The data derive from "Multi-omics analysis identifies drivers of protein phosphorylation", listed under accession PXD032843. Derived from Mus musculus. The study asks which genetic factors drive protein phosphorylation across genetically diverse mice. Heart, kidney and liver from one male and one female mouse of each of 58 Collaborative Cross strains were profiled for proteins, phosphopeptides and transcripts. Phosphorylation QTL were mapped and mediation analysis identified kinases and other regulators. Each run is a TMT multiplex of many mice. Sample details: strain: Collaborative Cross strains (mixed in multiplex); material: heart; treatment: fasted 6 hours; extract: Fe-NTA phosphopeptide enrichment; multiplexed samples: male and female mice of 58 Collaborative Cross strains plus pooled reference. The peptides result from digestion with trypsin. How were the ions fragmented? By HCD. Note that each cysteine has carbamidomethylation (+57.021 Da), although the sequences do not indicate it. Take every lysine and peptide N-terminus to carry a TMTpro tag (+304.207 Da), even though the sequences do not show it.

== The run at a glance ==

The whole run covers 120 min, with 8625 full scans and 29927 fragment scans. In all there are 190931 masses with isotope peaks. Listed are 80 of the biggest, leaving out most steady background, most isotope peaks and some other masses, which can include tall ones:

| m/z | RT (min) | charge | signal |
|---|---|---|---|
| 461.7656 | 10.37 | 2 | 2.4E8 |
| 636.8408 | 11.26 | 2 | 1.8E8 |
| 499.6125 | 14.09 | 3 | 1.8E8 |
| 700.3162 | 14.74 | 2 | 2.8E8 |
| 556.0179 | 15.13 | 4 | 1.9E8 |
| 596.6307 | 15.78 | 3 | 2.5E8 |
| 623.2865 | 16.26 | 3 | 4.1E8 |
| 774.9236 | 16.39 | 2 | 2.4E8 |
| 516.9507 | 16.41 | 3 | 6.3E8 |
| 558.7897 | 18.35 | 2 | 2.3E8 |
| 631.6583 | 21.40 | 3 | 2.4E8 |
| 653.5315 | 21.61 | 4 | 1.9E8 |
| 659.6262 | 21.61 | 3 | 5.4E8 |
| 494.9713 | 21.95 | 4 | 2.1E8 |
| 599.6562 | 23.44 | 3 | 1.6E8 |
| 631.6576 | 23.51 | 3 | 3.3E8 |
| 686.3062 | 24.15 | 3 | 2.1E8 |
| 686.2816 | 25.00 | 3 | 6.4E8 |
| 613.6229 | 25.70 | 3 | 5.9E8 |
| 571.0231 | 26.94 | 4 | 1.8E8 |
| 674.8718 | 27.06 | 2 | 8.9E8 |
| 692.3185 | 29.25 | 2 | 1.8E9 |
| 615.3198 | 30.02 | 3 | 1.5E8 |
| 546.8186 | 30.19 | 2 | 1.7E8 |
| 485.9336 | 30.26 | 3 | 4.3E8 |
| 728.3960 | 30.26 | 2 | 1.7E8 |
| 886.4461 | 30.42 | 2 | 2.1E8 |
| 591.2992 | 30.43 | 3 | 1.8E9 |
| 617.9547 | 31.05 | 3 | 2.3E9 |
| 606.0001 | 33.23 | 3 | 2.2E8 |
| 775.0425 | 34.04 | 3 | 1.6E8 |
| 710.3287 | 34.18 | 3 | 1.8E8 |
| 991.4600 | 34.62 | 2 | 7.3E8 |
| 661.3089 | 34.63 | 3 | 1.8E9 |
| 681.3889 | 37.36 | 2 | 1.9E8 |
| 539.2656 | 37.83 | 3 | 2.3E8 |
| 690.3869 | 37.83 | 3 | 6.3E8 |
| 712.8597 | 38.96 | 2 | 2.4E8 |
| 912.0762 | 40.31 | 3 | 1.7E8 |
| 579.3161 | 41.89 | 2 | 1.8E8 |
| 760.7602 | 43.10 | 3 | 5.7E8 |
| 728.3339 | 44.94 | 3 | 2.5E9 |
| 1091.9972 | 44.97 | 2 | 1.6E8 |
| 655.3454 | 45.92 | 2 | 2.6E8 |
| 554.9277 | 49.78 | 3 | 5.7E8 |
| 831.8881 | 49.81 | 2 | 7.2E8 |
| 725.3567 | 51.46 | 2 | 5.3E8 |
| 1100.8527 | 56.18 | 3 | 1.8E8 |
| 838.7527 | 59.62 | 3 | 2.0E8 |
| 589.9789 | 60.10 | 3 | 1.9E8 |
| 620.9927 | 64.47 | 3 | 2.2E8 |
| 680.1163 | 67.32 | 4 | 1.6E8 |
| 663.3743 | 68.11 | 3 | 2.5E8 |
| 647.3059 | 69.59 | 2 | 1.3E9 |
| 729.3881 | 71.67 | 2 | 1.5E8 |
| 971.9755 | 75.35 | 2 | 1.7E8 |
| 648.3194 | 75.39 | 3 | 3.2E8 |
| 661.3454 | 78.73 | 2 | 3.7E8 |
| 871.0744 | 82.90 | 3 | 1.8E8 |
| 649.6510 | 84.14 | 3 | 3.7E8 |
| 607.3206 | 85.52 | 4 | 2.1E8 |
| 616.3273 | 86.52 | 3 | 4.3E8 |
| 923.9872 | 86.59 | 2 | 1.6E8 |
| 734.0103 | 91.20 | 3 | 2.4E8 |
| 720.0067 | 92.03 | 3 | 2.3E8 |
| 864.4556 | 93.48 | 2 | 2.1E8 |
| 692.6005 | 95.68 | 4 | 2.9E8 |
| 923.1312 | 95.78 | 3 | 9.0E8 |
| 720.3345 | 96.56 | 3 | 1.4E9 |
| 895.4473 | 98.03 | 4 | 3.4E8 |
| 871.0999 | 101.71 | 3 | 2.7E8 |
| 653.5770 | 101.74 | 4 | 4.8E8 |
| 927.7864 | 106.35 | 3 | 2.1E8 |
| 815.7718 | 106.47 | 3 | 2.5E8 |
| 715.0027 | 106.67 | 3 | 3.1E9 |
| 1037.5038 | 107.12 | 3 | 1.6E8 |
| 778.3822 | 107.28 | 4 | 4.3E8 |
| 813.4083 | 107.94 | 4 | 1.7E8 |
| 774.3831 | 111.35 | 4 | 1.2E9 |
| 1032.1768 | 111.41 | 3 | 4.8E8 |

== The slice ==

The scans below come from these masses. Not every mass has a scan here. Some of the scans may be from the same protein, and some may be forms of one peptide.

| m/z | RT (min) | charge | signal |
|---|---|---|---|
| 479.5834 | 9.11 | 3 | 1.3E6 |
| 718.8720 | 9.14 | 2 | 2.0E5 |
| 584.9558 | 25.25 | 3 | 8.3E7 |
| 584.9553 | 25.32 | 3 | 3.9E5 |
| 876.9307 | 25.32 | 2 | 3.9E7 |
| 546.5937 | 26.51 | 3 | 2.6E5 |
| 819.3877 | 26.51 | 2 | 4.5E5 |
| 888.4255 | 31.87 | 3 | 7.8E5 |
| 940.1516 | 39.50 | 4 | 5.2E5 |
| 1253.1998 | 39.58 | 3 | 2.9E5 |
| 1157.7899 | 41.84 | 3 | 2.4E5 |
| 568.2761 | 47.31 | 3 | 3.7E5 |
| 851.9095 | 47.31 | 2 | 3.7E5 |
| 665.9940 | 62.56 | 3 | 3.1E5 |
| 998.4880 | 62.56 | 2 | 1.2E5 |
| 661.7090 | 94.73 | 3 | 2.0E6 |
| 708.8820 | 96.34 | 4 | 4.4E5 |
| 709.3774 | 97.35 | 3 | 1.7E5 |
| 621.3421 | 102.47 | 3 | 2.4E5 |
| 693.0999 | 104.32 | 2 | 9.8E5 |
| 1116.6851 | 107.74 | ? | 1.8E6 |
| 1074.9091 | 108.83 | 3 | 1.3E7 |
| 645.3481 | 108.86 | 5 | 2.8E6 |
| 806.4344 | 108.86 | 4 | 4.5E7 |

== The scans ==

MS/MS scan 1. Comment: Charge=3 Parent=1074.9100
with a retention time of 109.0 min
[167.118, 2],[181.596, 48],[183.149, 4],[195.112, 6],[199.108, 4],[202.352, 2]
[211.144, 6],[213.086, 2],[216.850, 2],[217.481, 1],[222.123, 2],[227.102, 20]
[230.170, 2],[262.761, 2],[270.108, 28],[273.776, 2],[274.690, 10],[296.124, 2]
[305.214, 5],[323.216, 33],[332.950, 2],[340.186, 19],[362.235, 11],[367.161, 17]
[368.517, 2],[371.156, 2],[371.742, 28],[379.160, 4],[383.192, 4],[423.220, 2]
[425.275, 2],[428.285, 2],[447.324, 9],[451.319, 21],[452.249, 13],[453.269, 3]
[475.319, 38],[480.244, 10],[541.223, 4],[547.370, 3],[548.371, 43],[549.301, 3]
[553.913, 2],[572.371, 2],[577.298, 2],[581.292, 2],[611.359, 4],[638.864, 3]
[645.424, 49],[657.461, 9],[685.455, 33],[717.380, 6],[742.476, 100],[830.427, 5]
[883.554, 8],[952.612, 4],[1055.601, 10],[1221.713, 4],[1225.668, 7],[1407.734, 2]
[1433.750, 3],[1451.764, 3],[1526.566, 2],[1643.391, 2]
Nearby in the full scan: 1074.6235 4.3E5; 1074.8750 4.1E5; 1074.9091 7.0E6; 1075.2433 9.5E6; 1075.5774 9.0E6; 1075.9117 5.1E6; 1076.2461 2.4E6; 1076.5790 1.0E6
Peaks accounted for: y1 +K at 451.319; y2 +P at 548.371; y2^2 at 274.690; y3 +P at 645.424; y3^2 at 323.216; y4 +P at 742.476; y4^2 at 371.742; y5^2 +L at 428.285; y6 +P at 952.612; y9 +PGD at 1221.713; y9^2 at 611.359; b1 +G at 362.235; b2 +I at 475.319; b3 +P at 572.371; b4 +L at 685.455; b6 +PT at 883.554; b8 +GD at 1055.601; b10-H3PO4 at 1225.668; b12-H3PO4 at 1451.764; a2 at 447.324; a4 at 657.461; internal-PP-CO at 167.118; internal-IP-CO at 183.149; internal-PP at 195.112; internal-PT at 199.108; internal-IP at 211.144; internal-DP at 213.086; internal-PE at 227.102; internal-PGD at 270.108; internal-PEL at 340.186; internal-PGDP at 367.161; internal-PTGD at 371.156; internal-LPGD at 383.192; internal-DPLP at 423.220; internal-PELL at 453.269; internal-PGDPL at 480.244; internal-PGDPLP at 577.298; internal-PLPTGD at 581.292; intact tag at 305.214
Top hit: GIPLPTGDTS[Phospho]PEPELLPGDPLPPPK
ID confidence: 0.85
Competing matches: GIPLPTGDT[Phospho]SPEPELLPGDPLPPPK, probability 0.15
Too few site-determining ions to place the modification firmly.
Protein: Eukaryotic translation initiation factor 3 subunit G (Eif3g, Q9Z1D1)

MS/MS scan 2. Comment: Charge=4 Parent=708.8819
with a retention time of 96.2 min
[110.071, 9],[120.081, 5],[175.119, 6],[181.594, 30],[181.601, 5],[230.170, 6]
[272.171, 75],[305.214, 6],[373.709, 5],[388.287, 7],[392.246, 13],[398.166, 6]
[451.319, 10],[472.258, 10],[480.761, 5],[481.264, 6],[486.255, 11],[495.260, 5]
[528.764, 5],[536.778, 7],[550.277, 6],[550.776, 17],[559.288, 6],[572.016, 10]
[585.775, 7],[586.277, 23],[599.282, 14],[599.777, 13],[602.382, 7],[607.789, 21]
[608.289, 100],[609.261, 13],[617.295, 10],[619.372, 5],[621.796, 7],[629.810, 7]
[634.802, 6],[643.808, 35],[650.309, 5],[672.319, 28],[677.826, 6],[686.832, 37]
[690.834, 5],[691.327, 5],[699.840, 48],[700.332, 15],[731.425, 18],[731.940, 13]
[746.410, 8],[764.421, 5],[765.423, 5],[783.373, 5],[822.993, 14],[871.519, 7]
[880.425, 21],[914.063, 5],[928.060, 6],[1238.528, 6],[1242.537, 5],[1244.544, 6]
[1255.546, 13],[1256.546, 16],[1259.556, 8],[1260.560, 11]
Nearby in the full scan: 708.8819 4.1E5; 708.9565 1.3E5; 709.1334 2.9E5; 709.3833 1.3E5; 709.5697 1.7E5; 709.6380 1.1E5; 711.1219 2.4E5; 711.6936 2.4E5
Peaks accounted for: y1 +R at 175.119; y2 +P at 272.171; y9 at 783.373; y10 +P at 880.425; b1 +S at 392.246; b3 +PL at 602.382; b4 +E at 731.425; b8^2 at 731.940; y12-H2O^2 at 536.778; b10-H3PO4^2 at 822.993; b11-H3PO4^2 at 871.519; b12-H3PO4^2 at 928.060; internal-PGAGD at 398.166; internal-GEK at 619.372; intact tag at 305.214
Top hit: SPLELGEKLS[Phospho]PLPGGPGAGDPR
ID confidence: 0.90
Protein: NGFI-A-binding protein 2 (Nab2, Q61127)

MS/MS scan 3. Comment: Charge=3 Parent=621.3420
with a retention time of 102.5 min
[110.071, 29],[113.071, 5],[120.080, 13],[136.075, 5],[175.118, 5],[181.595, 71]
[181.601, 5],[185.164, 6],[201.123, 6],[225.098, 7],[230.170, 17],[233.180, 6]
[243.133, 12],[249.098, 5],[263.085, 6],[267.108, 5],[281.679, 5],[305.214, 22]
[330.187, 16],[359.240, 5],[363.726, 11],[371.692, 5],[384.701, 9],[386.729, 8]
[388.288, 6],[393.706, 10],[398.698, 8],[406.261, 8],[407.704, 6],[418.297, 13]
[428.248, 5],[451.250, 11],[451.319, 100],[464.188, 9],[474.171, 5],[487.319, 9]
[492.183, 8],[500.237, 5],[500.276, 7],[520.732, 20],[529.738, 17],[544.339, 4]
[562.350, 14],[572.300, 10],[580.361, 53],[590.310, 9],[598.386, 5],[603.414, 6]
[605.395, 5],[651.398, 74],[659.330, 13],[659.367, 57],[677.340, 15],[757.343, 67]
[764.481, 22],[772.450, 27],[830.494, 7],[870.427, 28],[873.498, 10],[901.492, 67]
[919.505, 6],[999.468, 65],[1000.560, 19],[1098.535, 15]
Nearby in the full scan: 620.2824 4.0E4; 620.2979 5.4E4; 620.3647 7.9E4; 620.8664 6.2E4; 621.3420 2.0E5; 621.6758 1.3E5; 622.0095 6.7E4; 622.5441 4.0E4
Peaks accounted for: y1 +K at 451.319; y2 +E at 580.361; y3 +A at 651.398; y4 +L at 764.481; b1 +I at 418.297; b4 +S[Phospho]GD at 757.343; b5 +L at 870.427; b6 +E at 999.468; b7 +V at 1098.535; y2-H2O at 562.350; y2-H2O^2 at 281.679; b2-H3PO4 at 487.319; b3-H3PO4 at 544.339; b4-H3PO4 at 659.367; b5-H3PO4 at 772.450; b6-H3PO4 at 901.492; b7-H3PO4 at 1000.560; internal-LE at 243.133; intact tag at 305.214
Top hit: IS[Phospho]GDLEVLAEK
ID confidence: 0.99
Protein: Acidic leucine-rich nuclear phosphoprotein 32 family member A (Anp32a, O35381) (or a close relative)

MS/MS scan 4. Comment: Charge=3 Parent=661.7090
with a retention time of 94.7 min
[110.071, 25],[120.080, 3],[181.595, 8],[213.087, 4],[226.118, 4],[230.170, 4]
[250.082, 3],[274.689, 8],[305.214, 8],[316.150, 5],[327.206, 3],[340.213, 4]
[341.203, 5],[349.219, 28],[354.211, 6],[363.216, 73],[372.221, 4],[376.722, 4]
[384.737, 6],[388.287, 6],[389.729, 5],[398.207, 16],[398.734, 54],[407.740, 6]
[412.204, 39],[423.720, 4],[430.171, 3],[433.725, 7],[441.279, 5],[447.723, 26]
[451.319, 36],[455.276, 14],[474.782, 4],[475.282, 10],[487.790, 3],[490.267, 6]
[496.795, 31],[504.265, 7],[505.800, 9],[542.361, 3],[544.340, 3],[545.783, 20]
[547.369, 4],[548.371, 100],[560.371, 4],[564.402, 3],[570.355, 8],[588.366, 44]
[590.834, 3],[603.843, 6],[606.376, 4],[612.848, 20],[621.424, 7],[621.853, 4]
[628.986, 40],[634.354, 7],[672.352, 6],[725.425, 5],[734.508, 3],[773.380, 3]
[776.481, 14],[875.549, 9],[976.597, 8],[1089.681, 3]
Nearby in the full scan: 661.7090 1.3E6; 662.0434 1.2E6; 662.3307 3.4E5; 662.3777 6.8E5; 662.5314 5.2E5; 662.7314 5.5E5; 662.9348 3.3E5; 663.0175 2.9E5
Peaks accounted for: y1 +K at 451.319; y2 +P at 548.371; y2^2 at 274.689; y4 +DL at 776.481; y5 +V at 875.549; y6 +T at 976.597; y7 +L at 1089.681; b4^2 at 412.204; b5^2 +A at 447.723; b6^2 +L at 504.265; b2-H3PO4 at 475.282; b3-H3PO4 at 588.366; b4-H3PO4 at 725.425; b4-H3PO4^2 at 363.216; b5-H3PO4^2 at 398.734; b6-H3PO4^2 at 455.276; b7-H3PO4^2 at 505.800; b7-H2O^2 at 545.783; b9-H3PO4^2 at 612.848; internal-TVD at 316.150; immonium H at 110.071; intact tag at 305.214
Top hit: T[Phospho]SLHALTVDLPK
ID confidence: 0.50
Competing matches: TS[Phospho]LHALTVDLPK, probability 0.45
Too few site-determining ions to place the modification firmly.
Protein: FERM, ARHGEF and pleckstrin domain-containing protein 2 (Farp2, Q91VS8)

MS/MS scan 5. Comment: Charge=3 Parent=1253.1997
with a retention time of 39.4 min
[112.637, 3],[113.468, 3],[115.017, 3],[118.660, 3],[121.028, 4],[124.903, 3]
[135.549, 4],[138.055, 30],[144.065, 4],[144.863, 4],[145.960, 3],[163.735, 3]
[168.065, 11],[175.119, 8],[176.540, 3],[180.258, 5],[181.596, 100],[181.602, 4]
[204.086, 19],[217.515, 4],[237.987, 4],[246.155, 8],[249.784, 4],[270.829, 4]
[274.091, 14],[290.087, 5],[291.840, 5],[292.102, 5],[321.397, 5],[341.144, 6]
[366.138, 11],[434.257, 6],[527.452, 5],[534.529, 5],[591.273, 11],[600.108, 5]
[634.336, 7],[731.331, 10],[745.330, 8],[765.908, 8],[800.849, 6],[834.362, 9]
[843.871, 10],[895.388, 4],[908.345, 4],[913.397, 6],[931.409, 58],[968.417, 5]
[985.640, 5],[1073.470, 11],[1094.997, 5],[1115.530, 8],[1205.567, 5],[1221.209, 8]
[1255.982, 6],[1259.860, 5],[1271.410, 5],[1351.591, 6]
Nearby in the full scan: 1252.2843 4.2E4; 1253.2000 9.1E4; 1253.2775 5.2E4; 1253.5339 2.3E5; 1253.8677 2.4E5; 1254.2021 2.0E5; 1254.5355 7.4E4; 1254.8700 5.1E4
Peaks accounted for: y1 +R at 175.119; y2 +A at 246.155; y5 +ESE at 591.273; y8 +AGD at 834.362; y9 +P at 931.409; y11 +AI at 1115.530; b1 +E at 434.257; b3 +AE at 634.336; b11 at 1351.591; y9-H2O at 913.397; internal-PAGD at 341.144
Top hit: EAEGEGNTGSDHQS[Phospho]TELDGTQDAIPAGDESEAR
ID confidence: 0.40
Competing matches: EAEGEGNTGSDHQSTELDGT[Phospho]QDAIPAGDESEAR, probability 0.25; EAEGEGNTGSDHQST[Phospho]ELDGTQDAIPAGDESEAR, probability 0.20
Too few site-determining ions to place the modification firmly.
Protein: Isoform 2 of Sarcalumenin (Srl, Q7TQ48-1)

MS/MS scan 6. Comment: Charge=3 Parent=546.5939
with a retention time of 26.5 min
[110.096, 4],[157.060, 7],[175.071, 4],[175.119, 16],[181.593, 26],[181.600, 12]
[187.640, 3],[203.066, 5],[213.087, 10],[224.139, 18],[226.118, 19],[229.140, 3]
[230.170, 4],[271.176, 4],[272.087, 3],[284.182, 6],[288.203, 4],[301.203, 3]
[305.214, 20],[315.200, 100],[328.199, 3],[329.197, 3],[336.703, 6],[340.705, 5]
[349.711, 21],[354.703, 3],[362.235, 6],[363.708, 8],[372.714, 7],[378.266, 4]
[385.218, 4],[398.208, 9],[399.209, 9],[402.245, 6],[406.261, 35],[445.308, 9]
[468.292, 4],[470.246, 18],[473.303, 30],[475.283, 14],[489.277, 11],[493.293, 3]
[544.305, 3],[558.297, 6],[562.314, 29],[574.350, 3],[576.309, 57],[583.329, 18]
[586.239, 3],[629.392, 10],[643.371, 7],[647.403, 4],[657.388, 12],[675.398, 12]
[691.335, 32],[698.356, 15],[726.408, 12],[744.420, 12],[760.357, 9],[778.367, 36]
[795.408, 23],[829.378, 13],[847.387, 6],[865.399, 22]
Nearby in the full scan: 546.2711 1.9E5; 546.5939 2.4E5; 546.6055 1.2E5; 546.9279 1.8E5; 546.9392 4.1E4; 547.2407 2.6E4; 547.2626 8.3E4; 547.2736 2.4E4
Peaks accounted for: y1 +R at 175.119; y2 +L at 288.203; y3 +N at 402.245; y4 +S at 489.277; y5 +S at 576.309; y6 +D at 691.335; y7 +S at 778.367; y8 +S at 865.399; b1 +T at 406.261; b2 +S at 493.293; y2-NH3 at 271.176; y3-NH3 at 385.218; y5-H2O at 558.297; y7-H2O at 760.357; y8-H2O at 847.387; b2-H2O at 475.283; b3-H3PO4 at 562.314; b4-H3PO4 at 675.398; a1 at 378.266; intact tag at 305.214
Top hit: TSS[Phospho]LSSDSSNLR
ID confidence: 0.90
Competing matches: TS[Phospho]SLSSDSSNLR, probability 0.05
Too few site-determining ions to place the modification firmly.
Protein: Dysbindin domain-containing protein 2 (Dbndd2, Q9CRD4)

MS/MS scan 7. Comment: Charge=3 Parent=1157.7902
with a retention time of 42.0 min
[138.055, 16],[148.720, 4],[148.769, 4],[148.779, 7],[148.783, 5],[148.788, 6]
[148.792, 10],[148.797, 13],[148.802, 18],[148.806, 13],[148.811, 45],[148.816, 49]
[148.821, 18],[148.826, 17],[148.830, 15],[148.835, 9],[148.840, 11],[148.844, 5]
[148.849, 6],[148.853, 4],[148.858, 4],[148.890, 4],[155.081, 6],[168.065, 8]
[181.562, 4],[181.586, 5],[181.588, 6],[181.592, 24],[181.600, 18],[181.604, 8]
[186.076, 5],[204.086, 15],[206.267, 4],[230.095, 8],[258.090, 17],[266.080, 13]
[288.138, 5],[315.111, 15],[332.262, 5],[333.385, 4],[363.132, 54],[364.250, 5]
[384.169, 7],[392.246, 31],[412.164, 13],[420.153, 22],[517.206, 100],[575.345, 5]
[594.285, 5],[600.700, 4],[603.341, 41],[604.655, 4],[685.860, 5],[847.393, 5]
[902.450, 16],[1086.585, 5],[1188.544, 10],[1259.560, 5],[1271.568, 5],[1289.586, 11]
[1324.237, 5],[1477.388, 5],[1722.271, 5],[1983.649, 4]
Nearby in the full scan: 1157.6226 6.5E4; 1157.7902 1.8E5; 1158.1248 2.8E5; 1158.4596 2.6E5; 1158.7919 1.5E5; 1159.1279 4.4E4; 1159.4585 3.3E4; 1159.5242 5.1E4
Peaks accounted for: y2 +CS at 266.080; y3 +P at 363.132; y4 +G at 420.153; y5 +P at 517.206; b1 +S at 392.246; b3 +PN at 603.341; b6 +PSD at 902.450; b10 at 1188.544; b11 +T at 1289.586; b11-H2O at 1271.568; a1 at 364.250; a3 at 575.345; internal-GPC at 315.111; internal-PGPC at 412.164
Top hit: SPNPSDGGGDTPLAQS[Phospho]DEEDGDDGGAEPGPCS
ID confidence: 0.80
Competing matches: SPNPSDGGGDT[Phospho]PLAQSDEEDGDDGGAEPGPCS, probability 0.10
Too few site-determining ions to place the modification firmly.
Protein: Dysbindin domain-containing protein 2 (Dbndd2, Q9CRD4)

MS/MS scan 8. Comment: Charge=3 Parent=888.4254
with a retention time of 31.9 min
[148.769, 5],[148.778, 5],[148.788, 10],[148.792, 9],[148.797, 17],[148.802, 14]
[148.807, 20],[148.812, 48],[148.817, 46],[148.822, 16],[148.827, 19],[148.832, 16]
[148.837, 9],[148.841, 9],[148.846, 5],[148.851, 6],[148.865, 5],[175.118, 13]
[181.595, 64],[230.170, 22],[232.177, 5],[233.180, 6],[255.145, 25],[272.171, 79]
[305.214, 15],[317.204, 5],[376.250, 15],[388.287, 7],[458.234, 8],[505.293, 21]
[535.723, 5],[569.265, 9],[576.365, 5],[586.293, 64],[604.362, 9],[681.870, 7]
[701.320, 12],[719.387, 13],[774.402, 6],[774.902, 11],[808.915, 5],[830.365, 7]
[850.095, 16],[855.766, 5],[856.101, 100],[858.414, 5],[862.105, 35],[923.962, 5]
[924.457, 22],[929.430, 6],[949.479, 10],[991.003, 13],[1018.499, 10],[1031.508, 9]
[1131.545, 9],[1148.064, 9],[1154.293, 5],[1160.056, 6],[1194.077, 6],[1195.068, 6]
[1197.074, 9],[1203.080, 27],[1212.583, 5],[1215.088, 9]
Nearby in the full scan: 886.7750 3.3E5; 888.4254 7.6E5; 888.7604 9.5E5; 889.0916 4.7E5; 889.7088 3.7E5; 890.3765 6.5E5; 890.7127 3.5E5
Peaks accounted for: y1 +R at 175.118; y2 +P at 272.171; y4 +GE at 458.234; y5 +Q at 586.293; y6 +D at 701.320; y7 +E at 830.365; y8 +V at 929.430; y11^2 +GEK at 774.402; b1 +A at 376.250; b2 +E at 505.293; b3 +V at 604.362; b4 +D at 719.387; b6 +TE at 949.479; y2-NH3 at 255.145; y5-NH3 at 569.265; y12-H3PO4^2 at 808.915; y14-H3PO4^2 at 923.962; b7-H3PO4 at 1018.499; a3 at 576.365; parent-H3PO4^3 at 855.766; intact tag at 305.214; y11^2 iso1 at 774.902
Top hit: AEVDTES[Phospho]GEKVEDQGEPR
ID confidence: 0.98
Protein: Isoform 2 of Sarcalumenin (Srl, Q7TQ48-1)

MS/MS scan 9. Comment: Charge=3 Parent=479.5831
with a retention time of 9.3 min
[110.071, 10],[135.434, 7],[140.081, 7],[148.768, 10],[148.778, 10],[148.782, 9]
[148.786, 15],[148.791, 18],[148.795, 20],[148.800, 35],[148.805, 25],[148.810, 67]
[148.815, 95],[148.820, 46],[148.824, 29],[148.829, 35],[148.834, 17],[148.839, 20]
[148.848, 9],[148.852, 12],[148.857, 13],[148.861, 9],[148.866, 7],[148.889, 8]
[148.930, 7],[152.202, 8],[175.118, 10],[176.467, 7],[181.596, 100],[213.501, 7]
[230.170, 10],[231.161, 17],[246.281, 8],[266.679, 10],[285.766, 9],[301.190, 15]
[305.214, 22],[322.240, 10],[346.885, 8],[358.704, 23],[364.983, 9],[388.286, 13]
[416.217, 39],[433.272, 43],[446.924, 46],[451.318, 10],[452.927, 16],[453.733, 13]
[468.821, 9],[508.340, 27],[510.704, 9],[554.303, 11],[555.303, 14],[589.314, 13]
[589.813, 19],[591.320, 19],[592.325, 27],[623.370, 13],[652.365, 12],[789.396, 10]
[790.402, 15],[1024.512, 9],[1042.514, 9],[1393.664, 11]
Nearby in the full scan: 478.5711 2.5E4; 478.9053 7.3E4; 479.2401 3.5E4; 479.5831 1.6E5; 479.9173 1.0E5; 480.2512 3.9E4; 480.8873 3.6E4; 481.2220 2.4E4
Peaks accounted for: y1 +K at 451.318; y2 +G at 508.340; y3 +D at 623.370; b1^2 +R at 231.161; b2^2 +A at 266.679; b3-H3PO4^2 at 301.190; b4-H3PO4^2 at 358.704; b5-H3PO4^2 at 416.217; parent-H3PO4^3 at 446.924; intact tag at 305.214
Top hit: RAS[Phospho]DDGK
ID confidence: 0.90
Protein: Isoform 2 of RAF proto-oncogene serine/threonine-protein kinase (Raf1, Q99N57-2) (or a close relative)

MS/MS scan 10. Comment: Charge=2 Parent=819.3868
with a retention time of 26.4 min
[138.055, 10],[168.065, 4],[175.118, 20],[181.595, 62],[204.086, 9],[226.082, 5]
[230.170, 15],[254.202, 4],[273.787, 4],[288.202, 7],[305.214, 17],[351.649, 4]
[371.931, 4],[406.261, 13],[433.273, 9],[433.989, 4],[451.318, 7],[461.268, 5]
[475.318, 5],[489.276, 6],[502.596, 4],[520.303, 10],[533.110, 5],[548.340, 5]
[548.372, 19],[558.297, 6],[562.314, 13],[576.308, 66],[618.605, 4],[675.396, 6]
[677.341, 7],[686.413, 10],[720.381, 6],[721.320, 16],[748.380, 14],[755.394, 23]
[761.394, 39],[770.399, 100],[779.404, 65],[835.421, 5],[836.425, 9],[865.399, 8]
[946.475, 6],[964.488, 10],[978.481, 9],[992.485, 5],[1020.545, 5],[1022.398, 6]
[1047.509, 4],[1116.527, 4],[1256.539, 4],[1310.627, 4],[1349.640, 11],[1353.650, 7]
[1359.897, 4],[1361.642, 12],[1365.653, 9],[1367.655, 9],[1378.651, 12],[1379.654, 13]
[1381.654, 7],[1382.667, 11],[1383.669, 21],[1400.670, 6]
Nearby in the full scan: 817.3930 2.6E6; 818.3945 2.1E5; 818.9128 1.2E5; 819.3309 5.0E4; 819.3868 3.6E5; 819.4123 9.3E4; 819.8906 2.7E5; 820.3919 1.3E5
The same neutral mass as scan 6, at another charge and at about the same time. Recurring here: that scan's b1, y1, y2, y4, y5 and y8.
Peaks accounted for: y1 +R at 175.118; y2 +L at 288.202; y4 +SN at 489.276; y5 +S at 576.308; y8 +SSD at 865.399; y9 +L at 978.481; b1 +T at 406.261; y5-H2O at 558.297; y10-H3PO4 at 1047.509; b3-H3PO4 at 562.314; b4-H3PO4 at 675.396; b7-H3PO4 at 964.488; parent-H3PO4^2 at 770.399; intact tag at 305.214
Top hit: TSS[Phospho]LSSDSSNLR
ID confidence: 0.85
Competing matches: TS[Phospho]SLSSDSSNLR, probability 0.10
Too few site-determining ions to place the modification firmly.
Protein: Dysbindin domain-containing protein 2 (Dbndd2, Q9CRD4)

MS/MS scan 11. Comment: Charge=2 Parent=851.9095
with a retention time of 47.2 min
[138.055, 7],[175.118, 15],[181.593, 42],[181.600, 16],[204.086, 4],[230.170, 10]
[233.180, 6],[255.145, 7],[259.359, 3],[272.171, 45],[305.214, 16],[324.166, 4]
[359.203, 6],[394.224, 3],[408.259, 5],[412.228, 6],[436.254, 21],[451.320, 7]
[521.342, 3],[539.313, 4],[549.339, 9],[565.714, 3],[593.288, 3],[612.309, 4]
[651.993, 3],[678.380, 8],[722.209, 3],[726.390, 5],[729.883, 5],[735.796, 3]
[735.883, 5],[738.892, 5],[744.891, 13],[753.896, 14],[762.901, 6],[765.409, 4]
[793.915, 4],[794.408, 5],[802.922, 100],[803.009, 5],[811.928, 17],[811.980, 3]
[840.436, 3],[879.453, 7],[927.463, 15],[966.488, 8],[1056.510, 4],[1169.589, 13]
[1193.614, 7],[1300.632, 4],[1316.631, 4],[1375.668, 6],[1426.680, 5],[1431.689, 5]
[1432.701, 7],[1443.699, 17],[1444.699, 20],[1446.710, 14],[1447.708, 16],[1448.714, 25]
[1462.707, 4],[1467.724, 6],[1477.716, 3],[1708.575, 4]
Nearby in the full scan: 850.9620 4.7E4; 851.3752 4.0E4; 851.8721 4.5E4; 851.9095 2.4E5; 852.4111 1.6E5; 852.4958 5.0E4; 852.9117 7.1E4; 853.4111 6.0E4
Peaks accounted for: y1 +R at 175.118; y2 +P at 272.171; b1 +M at 436.254; b2 +I at 549.339; b3 +E at 678.380; b4 +S at 765.409; b5 +N at 879.453; b6 +S at 966.488; b8 +LN at 1193.614; y2-NH3 at 255.145; y4-H3PO4 at 412.228; y7-H3PO4 at 726.390; y8-H3PO4 at 840.436; y9-H3PO4 at 927.463; y10-H3PO4 at 1056.510; y11-H3PO4 at 1169.589; a1 at 408.259; a2 at 521.342; parent-H3PO4^2 at 802.922; intact tag at 305.214
Top hit: MIESNSLNAS[Phospho]PR
ID confidence: 0.99
Protein: Isoform 2 of RAF proto-oncogene serine/threonine-protein kinase (Raf1, Q99N57-2)

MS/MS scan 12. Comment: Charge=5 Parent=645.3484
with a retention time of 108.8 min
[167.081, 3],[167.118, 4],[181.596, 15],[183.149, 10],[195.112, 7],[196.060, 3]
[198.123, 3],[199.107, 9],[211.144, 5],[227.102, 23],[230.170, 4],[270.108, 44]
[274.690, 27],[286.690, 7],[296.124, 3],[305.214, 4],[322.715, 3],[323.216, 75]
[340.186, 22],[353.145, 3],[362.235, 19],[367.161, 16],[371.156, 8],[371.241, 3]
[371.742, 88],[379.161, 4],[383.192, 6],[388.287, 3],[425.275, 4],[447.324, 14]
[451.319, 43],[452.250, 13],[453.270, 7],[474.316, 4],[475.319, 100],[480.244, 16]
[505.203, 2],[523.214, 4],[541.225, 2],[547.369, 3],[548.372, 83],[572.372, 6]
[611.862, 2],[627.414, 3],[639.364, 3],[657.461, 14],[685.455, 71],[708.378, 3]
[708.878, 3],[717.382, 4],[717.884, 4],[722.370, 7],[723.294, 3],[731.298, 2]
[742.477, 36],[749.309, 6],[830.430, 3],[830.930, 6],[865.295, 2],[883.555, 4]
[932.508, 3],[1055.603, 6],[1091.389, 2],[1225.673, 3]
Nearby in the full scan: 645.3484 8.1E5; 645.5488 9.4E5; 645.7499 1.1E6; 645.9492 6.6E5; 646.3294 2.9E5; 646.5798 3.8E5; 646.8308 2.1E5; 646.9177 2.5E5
The same neutral mass as scan 1, in a different charge state and at about the same time. Recurring here: scan 1's b6, b8, y1, y2, y2^2, y3^2, y4 and y4^2.
Peaks accounted for: y1 +K at 451.319; y2 +P at 548.372; y2^2 at 274.690; y3^2 +P at 323.216; y4 +P at 742.477; y4^2 at 371.742; b1 +G at 362.235; b2 +I at 475.319; b3 +P at 572.372; b4 +L at 685.455; b6 +PT at 883.555; b8 +GD at 1055.603; y3-H2O at 627.414; b10-H3PO4 at 1225.673; a2 at 447.324; a4 at 657.461; internal-PP-CO at 167.118; internal-IP-CO at 183.149; internal-PP at 195.112; internal-PT at 199.107; internal-IP at 211.144; internal-PE at 227.102; internal-PGD at 270.108; internal-PEL at 340.186; internal-PGDP at 367.161; internal-PTGD at 371.156; internal-LPGD at 383.192; internal-PELL at 453.270; internal-PGDPL at 480.244; intact tag at 305.214
Top hit: GIPLPTGDTS[Phospho]PEPELLPGDPLPPPK
ID confidence: 0.75
Competing matches: GIPLPTGDT[Phospho]SPEPELLPGDPLPPPK, probability 0.15
Too few site-determining ions to place the modification firmly.
Protein: Eukaryotic translation initiation factor 3 subunit G (Eif3g, Q9Z1D1)

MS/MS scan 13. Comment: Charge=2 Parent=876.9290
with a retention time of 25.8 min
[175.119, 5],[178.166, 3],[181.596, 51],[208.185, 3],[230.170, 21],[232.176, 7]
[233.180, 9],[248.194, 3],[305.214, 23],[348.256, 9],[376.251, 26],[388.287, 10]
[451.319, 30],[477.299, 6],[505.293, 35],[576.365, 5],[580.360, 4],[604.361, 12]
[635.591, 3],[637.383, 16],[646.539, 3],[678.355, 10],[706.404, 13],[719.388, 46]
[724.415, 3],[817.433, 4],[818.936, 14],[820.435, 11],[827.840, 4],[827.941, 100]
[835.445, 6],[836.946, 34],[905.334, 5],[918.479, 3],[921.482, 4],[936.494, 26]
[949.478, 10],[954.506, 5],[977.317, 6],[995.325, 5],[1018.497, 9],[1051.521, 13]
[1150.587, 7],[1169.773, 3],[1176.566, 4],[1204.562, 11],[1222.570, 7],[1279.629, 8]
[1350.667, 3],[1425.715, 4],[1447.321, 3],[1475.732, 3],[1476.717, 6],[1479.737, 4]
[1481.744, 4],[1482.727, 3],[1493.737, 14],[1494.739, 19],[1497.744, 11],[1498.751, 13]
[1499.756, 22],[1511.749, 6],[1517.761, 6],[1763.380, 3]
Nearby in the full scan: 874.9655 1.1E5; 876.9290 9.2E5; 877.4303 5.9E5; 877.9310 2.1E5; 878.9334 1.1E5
Compared with scan 8, this peptide measures about 910.41 Da lighter. The peaks in common include scan 8's b1, b2, b3, b4 and b6.
Peaks accounted for: y1 +K at 451.319; y2 +E at 580.360; y3 +G at 637.383; b1 +A at 376.251; b2 +E at 505.293; b3 +V at 604.361; b4 +D at 719.388; b5 +T at 820.435; b6 +E at 949.478; y4-H3PO4 at 706.404; y5-H3PO4 at 835.445; y6-H3PO4 at 936.494; y7-H3PO4 at 1051.521; y8-H3PO4 at 1150.587; y9-H3PO4 at 1279.629; b7-H3PO4 at 1018.497; b9-H3PO4 at 1204.562; a1 at 348.256; a2 at 477.299; a3 at 576.365; a6 at 921.482; parent-H3PO4^2 at 827.941; intact tag at 305.214
Top hit: AEVDTES[Phospho]GEK
ID confidence: 0.99
Protein: Isoform 2 of Sarcalumenin (Srl, Q7TQ48-1)

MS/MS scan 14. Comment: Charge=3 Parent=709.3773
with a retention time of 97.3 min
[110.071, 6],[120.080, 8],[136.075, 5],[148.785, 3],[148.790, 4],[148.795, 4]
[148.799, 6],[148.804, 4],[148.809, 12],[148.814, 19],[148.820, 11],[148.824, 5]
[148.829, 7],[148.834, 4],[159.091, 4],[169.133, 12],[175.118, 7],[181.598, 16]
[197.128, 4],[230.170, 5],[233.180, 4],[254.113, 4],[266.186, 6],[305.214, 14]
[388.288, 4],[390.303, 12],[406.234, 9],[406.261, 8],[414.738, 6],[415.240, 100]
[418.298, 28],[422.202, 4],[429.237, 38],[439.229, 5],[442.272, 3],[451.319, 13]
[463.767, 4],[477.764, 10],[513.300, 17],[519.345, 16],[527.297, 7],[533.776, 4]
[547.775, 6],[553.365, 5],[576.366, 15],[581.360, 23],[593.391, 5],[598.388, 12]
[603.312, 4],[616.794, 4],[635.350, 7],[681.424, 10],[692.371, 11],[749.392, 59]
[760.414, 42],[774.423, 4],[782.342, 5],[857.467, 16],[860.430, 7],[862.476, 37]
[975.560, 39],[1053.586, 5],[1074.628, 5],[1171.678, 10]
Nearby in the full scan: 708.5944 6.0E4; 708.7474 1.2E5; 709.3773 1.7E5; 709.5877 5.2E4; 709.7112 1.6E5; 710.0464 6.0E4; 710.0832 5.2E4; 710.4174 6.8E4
Peaks accounted for: y1 +R at 175.118; y3 +YT at 439.229; y5 +PV at 635.350; y6 +G at 692.371; y7 +G at 749.392; y8 +L at 862.476; y9 +L at 975.560; y10 +V at 1074.628; y11 +P at 1171.678; b1 +T at 406.261; b2 +I at 519.345; b3 +G at 576.366; y3-NH3 at 422.202; b5-H3PO4 at 760.414; b6-H3PO4 at 857.467; b8-H3PO4 at 1053.586; immonium Y at 136.075; intact tag at 305.214
Top hit: TIGDS[Phospho]PPVLLGGPVYTR
ID confidence: 0.99
Protein: FERM, ARHGEF and pleckstrin domain-containing protein 2 (Farp2, Q91VS8)

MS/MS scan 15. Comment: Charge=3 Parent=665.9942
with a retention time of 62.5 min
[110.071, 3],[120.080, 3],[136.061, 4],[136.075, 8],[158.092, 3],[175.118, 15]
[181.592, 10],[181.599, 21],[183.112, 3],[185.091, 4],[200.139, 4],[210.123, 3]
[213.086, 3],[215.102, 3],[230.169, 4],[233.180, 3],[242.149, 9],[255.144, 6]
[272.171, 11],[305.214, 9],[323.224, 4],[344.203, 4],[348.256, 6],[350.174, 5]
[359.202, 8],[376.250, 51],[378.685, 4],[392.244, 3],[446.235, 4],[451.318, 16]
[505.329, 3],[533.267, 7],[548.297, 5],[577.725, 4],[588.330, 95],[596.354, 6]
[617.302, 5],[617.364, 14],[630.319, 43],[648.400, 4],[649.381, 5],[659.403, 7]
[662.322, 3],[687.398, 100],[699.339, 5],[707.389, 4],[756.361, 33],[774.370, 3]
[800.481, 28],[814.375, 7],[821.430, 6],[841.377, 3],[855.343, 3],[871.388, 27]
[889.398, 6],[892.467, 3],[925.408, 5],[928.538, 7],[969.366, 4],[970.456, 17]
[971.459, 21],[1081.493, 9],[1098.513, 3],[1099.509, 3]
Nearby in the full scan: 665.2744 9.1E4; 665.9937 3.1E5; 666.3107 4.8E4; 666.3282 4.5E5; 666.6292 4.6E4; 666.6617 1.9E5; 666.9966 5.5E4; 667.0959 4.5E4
Peaks accounted for: y1 +R at 175.118; y2 +P at 272.171; y3 +S at 359.202; y4 +S at 446.235; y5 +S at 533.267; y6 +P at 630.319; y9 +DGS[Phospho] at 969.366; b1 +A at 376.250; b3 +PD at 588.330; b4 +V at 687.398; b5 +L at 800.481; b6 +Q at 928.538; y1-NH3 at 158.092; y2-NH3 at 255.144; y7-H3PO4 at 699.339; y7-H3PO4^2 at 350.174; y8-H3PO4 at 756.361; y8-H3PO4^2 at 378.685; y9-H3PO4 at 871.388; y10-H3PO4 at 970.456; y11-H3PO4 at 1098.513; a1 at 348.256; a4 at 659.403; internal-PS at 185.091; internal-PD at 213.086; internal-DV at 215.102; internal-LQ at 242.149; intact tag at 305.214; y10-H3PO4 iso1 at 971.459; y11-H3PO4 iso1 at 1099.509
Top hit: APDVLQVDGS[Phospho]PSSSPR
ID confidence: 0.99
Protein: Cut-like homeobox 1 (Cux1, H3BLJ7)

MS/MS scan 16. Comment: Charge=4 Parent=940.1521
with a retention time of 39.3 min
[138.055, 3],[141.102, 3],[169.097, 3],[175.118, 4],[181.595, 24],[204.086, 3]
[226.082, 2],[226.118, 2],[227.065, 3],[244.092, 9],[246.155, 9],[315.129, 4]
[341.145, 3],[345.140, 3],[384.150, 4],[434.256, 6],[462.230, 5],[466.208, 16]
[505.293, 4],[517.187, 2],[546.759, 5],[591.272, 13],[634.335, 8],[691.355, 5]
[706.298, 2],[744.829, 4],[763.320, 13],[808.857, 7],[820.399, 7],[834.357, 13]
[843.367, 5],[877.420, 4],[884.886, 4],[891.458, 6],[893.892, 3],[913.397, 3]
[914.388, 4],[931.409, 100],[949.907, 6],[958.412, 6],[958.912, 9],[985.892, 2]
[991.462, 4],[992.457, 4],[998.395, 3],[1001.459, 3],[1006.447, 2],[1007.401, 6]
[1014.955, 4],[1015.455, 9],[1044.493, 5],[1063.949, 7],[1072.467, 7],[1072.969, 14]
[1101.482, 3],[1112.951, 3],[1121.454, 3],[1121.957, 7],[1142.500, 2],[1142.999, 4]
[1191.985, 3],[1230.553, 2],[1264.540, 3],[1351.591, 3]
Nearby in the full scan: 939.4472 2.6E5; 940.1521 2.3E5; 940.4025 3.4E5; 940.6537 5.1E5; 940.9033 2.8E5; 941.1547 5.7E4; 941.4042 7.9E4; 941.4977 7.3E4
Peaks accounted for: y1 +R at 175.118; y2 +A at 246.155; y4 +SE at 462.230; y5 +E at 591.272; y6 +D at 706.298; y7 +G at 763.320; y8 +A at 834.357; y9 +P at 931.409; y9^2 at 466.208; y10 +I at 1044.493; y12 +DA at 1230.553; b1 +E at 434.256; b2 +A at 505.293; b3 +E at 634.335; b4 +G at 691.355; b5 +E at 820.399; b6 +G at 877.420; b7 +N at 991.462; b11 at 1351.591; b12^2 +H at 744.829; b13^2 +Q at 808.857; b16^2 +S[Phospho]TE at 1007.401; b17^2 +L at 1063.949; b18^2 +D at 1121.454; y6-NH3^2 at 345.140; y9-H2O at 913.397; y9-NH3 at 914.388; b14-H3PO4^2 at 843.367; b15-H3PO4^2 at 893.892; b16-H3PO4^2 at 958.412; b16-H2O^2 at 998.395; b17-H3PO4^2 at 1014.955; b18-H3PO4^2 at 1072.467; b18-NH3^2 at 1112.951; b20-NH3^2 at 1191.985; internal-PA-CO at 141.102; internal-PA at 169.097; internal-PAG at 226.118; internal-QD at 244.092; internal-QDA at 315.129; internal-PAGD at 341.145; b16-H3PO4^2 iso1 at 958.912; b7 iso1 at 992.457; b17-H3PO4^2 iso1 at 1015.455; b18-H3PO4^2 iso1 at 1072.969; b18^2 iso1 at 1121.957
Top hit: EAEGEGNTGSDHQS[Phospho]TELDGTQDAIPAGDESEAR
ID confidence: 0.90
Competing matches: EAEGEGNTGSDHQST[Phospho]ELDGTQDAIPAGDESEAR, probability 0.05
Too few site-determining ions to place the modification firmly.
Protein: Isoform 2 of Sarcalumenin (Srl, Q7TQ48-1)

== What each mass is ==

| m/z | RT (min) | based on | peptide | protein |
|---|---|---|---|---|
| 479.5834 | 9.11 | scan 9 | RAS[Phospho]DDGK | Raf1 (or a close relative) |
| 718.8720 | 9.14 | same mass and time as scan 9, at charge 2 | RAS[Phospho]DDGK | Raf1 (or a close relative) |
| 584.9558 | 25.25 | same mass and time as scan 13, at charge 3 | AEVDTES[Phospho]GEK | Srl |
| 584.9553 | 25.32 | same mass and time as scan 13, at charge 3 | AEVDTES[Phospho]GEK | Srl |
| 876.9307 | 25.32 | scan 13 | AEVDTES[Phospho]GEK | Srl |
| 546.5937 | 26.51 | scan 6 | TSS[Phospho]LSSDSSNLR (site uncertain) | Dbndd2 |
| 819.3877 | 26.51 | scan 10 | TSS[Phospho]LSSDSSNLR (site uncertain) | Dbndd2 |
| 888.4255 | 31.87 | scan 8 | AEVDTES[Phospho]GEKVEDQGEPR | Srl |
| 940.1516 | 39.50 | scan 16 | EAEGEGNTGSDHQS[Phospho]TELDGTQDAIPAGDESEAR (site uncertain) | Srl |
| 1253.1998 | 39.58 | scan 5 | EAEGEGNTGSDHQS[Phospho]TELDGTQDAIPAGDESEAR (site uncertain) | Srl |
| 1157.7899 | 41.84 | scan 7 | SPNPSDGGGDTPLAQS[Phospho]DEEDGDDGGAEPGPCS (site uncertain) | Dbndd2 |
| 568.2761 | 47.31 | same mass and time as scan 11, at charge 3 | MIESNSLNAS[Phospho]PR | Raf1 |
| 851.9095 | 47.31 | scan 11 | MIESNSLNAS[Phospho]PR | Raf1 |
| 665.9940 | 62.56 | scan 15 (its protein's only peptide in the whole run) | APDVLQVDGS[Phospho]PSSSPR | Cux1 (rests on one peptide) |
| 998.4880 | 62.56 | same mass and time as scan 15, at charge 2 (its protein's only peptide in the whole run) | APDVLQVDGS[Phospho]PSSSPR | Cux1 (rests on one peptide) |
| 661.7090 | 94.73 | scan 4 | T[Phospho]SLHALTVDLPK (site uncertain) | Farp2 |
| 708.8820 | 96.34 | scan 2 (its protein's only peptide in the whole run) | SPLELGEKLS[Phospho]PLPGGPGAGDPR | Nab2 (rests on one peptide) |
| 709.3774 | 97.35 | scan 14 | TIGDS[Phospho]PPVLLGGPVYTR | Farp2 |
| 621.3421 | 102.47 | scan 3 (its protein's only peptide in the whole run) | IS[Phospho]GDLEVLAEK | Anp32a (or a close relative) (rests on one peptide) |
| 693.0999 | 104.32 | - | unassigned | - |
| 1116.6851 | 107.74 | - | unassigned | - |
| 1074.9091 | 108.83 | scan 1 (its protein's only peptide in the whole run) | GIPLPTGDTS[Phospho]PEPELLPGDPLPPPK (site uncertain) | Eif3g (rests on one peptide) |
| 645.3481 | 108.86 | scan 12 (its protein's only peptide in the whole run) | GIPLPTGDTS[Phospho]PEPELLPGDPLPPPK (site uncertain) | Eif3g (rests on one peptide) |
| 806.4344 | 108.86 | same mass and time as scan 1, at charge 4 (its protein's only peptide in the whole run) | GIPLPTGDTS[Phospho]PEPELLPGDPLPPPK (site uncertain) | Eif3g (rests on one peptide) |

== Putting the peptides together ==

- Scans 4 and 14: 2 peptides of FERM, ARHGEF and pleckstrin domain-containing protein 2 (Farp2, Q91VS8). These scans cover residues 374-385 and 859-875 of its 1065 residues.
- Scans 5, 8, 13 and 16: 3 peptides of Isoform 2 of Sarcalumenin (Srl, Q7TQ48-1). These scans cover residues 215-247 and 298-315 of its 910 residues.
- Scans 6, 7 and 10: 2 peptides of Dysbindin domain-containing protein 2 (Dbndd2, Q9CRD4). These scans cover residues 115-158 of its 158 residues.
- Scans 9 and 11: 2 peptides of Isoform 2 of RAF proto-oncogene serine/threonine-protein kinase (Raf1, Q99N57-2). These scans cover residues 41-47 and 276-287 of its 668 residues. 1 of the peptides could also come from a close relative.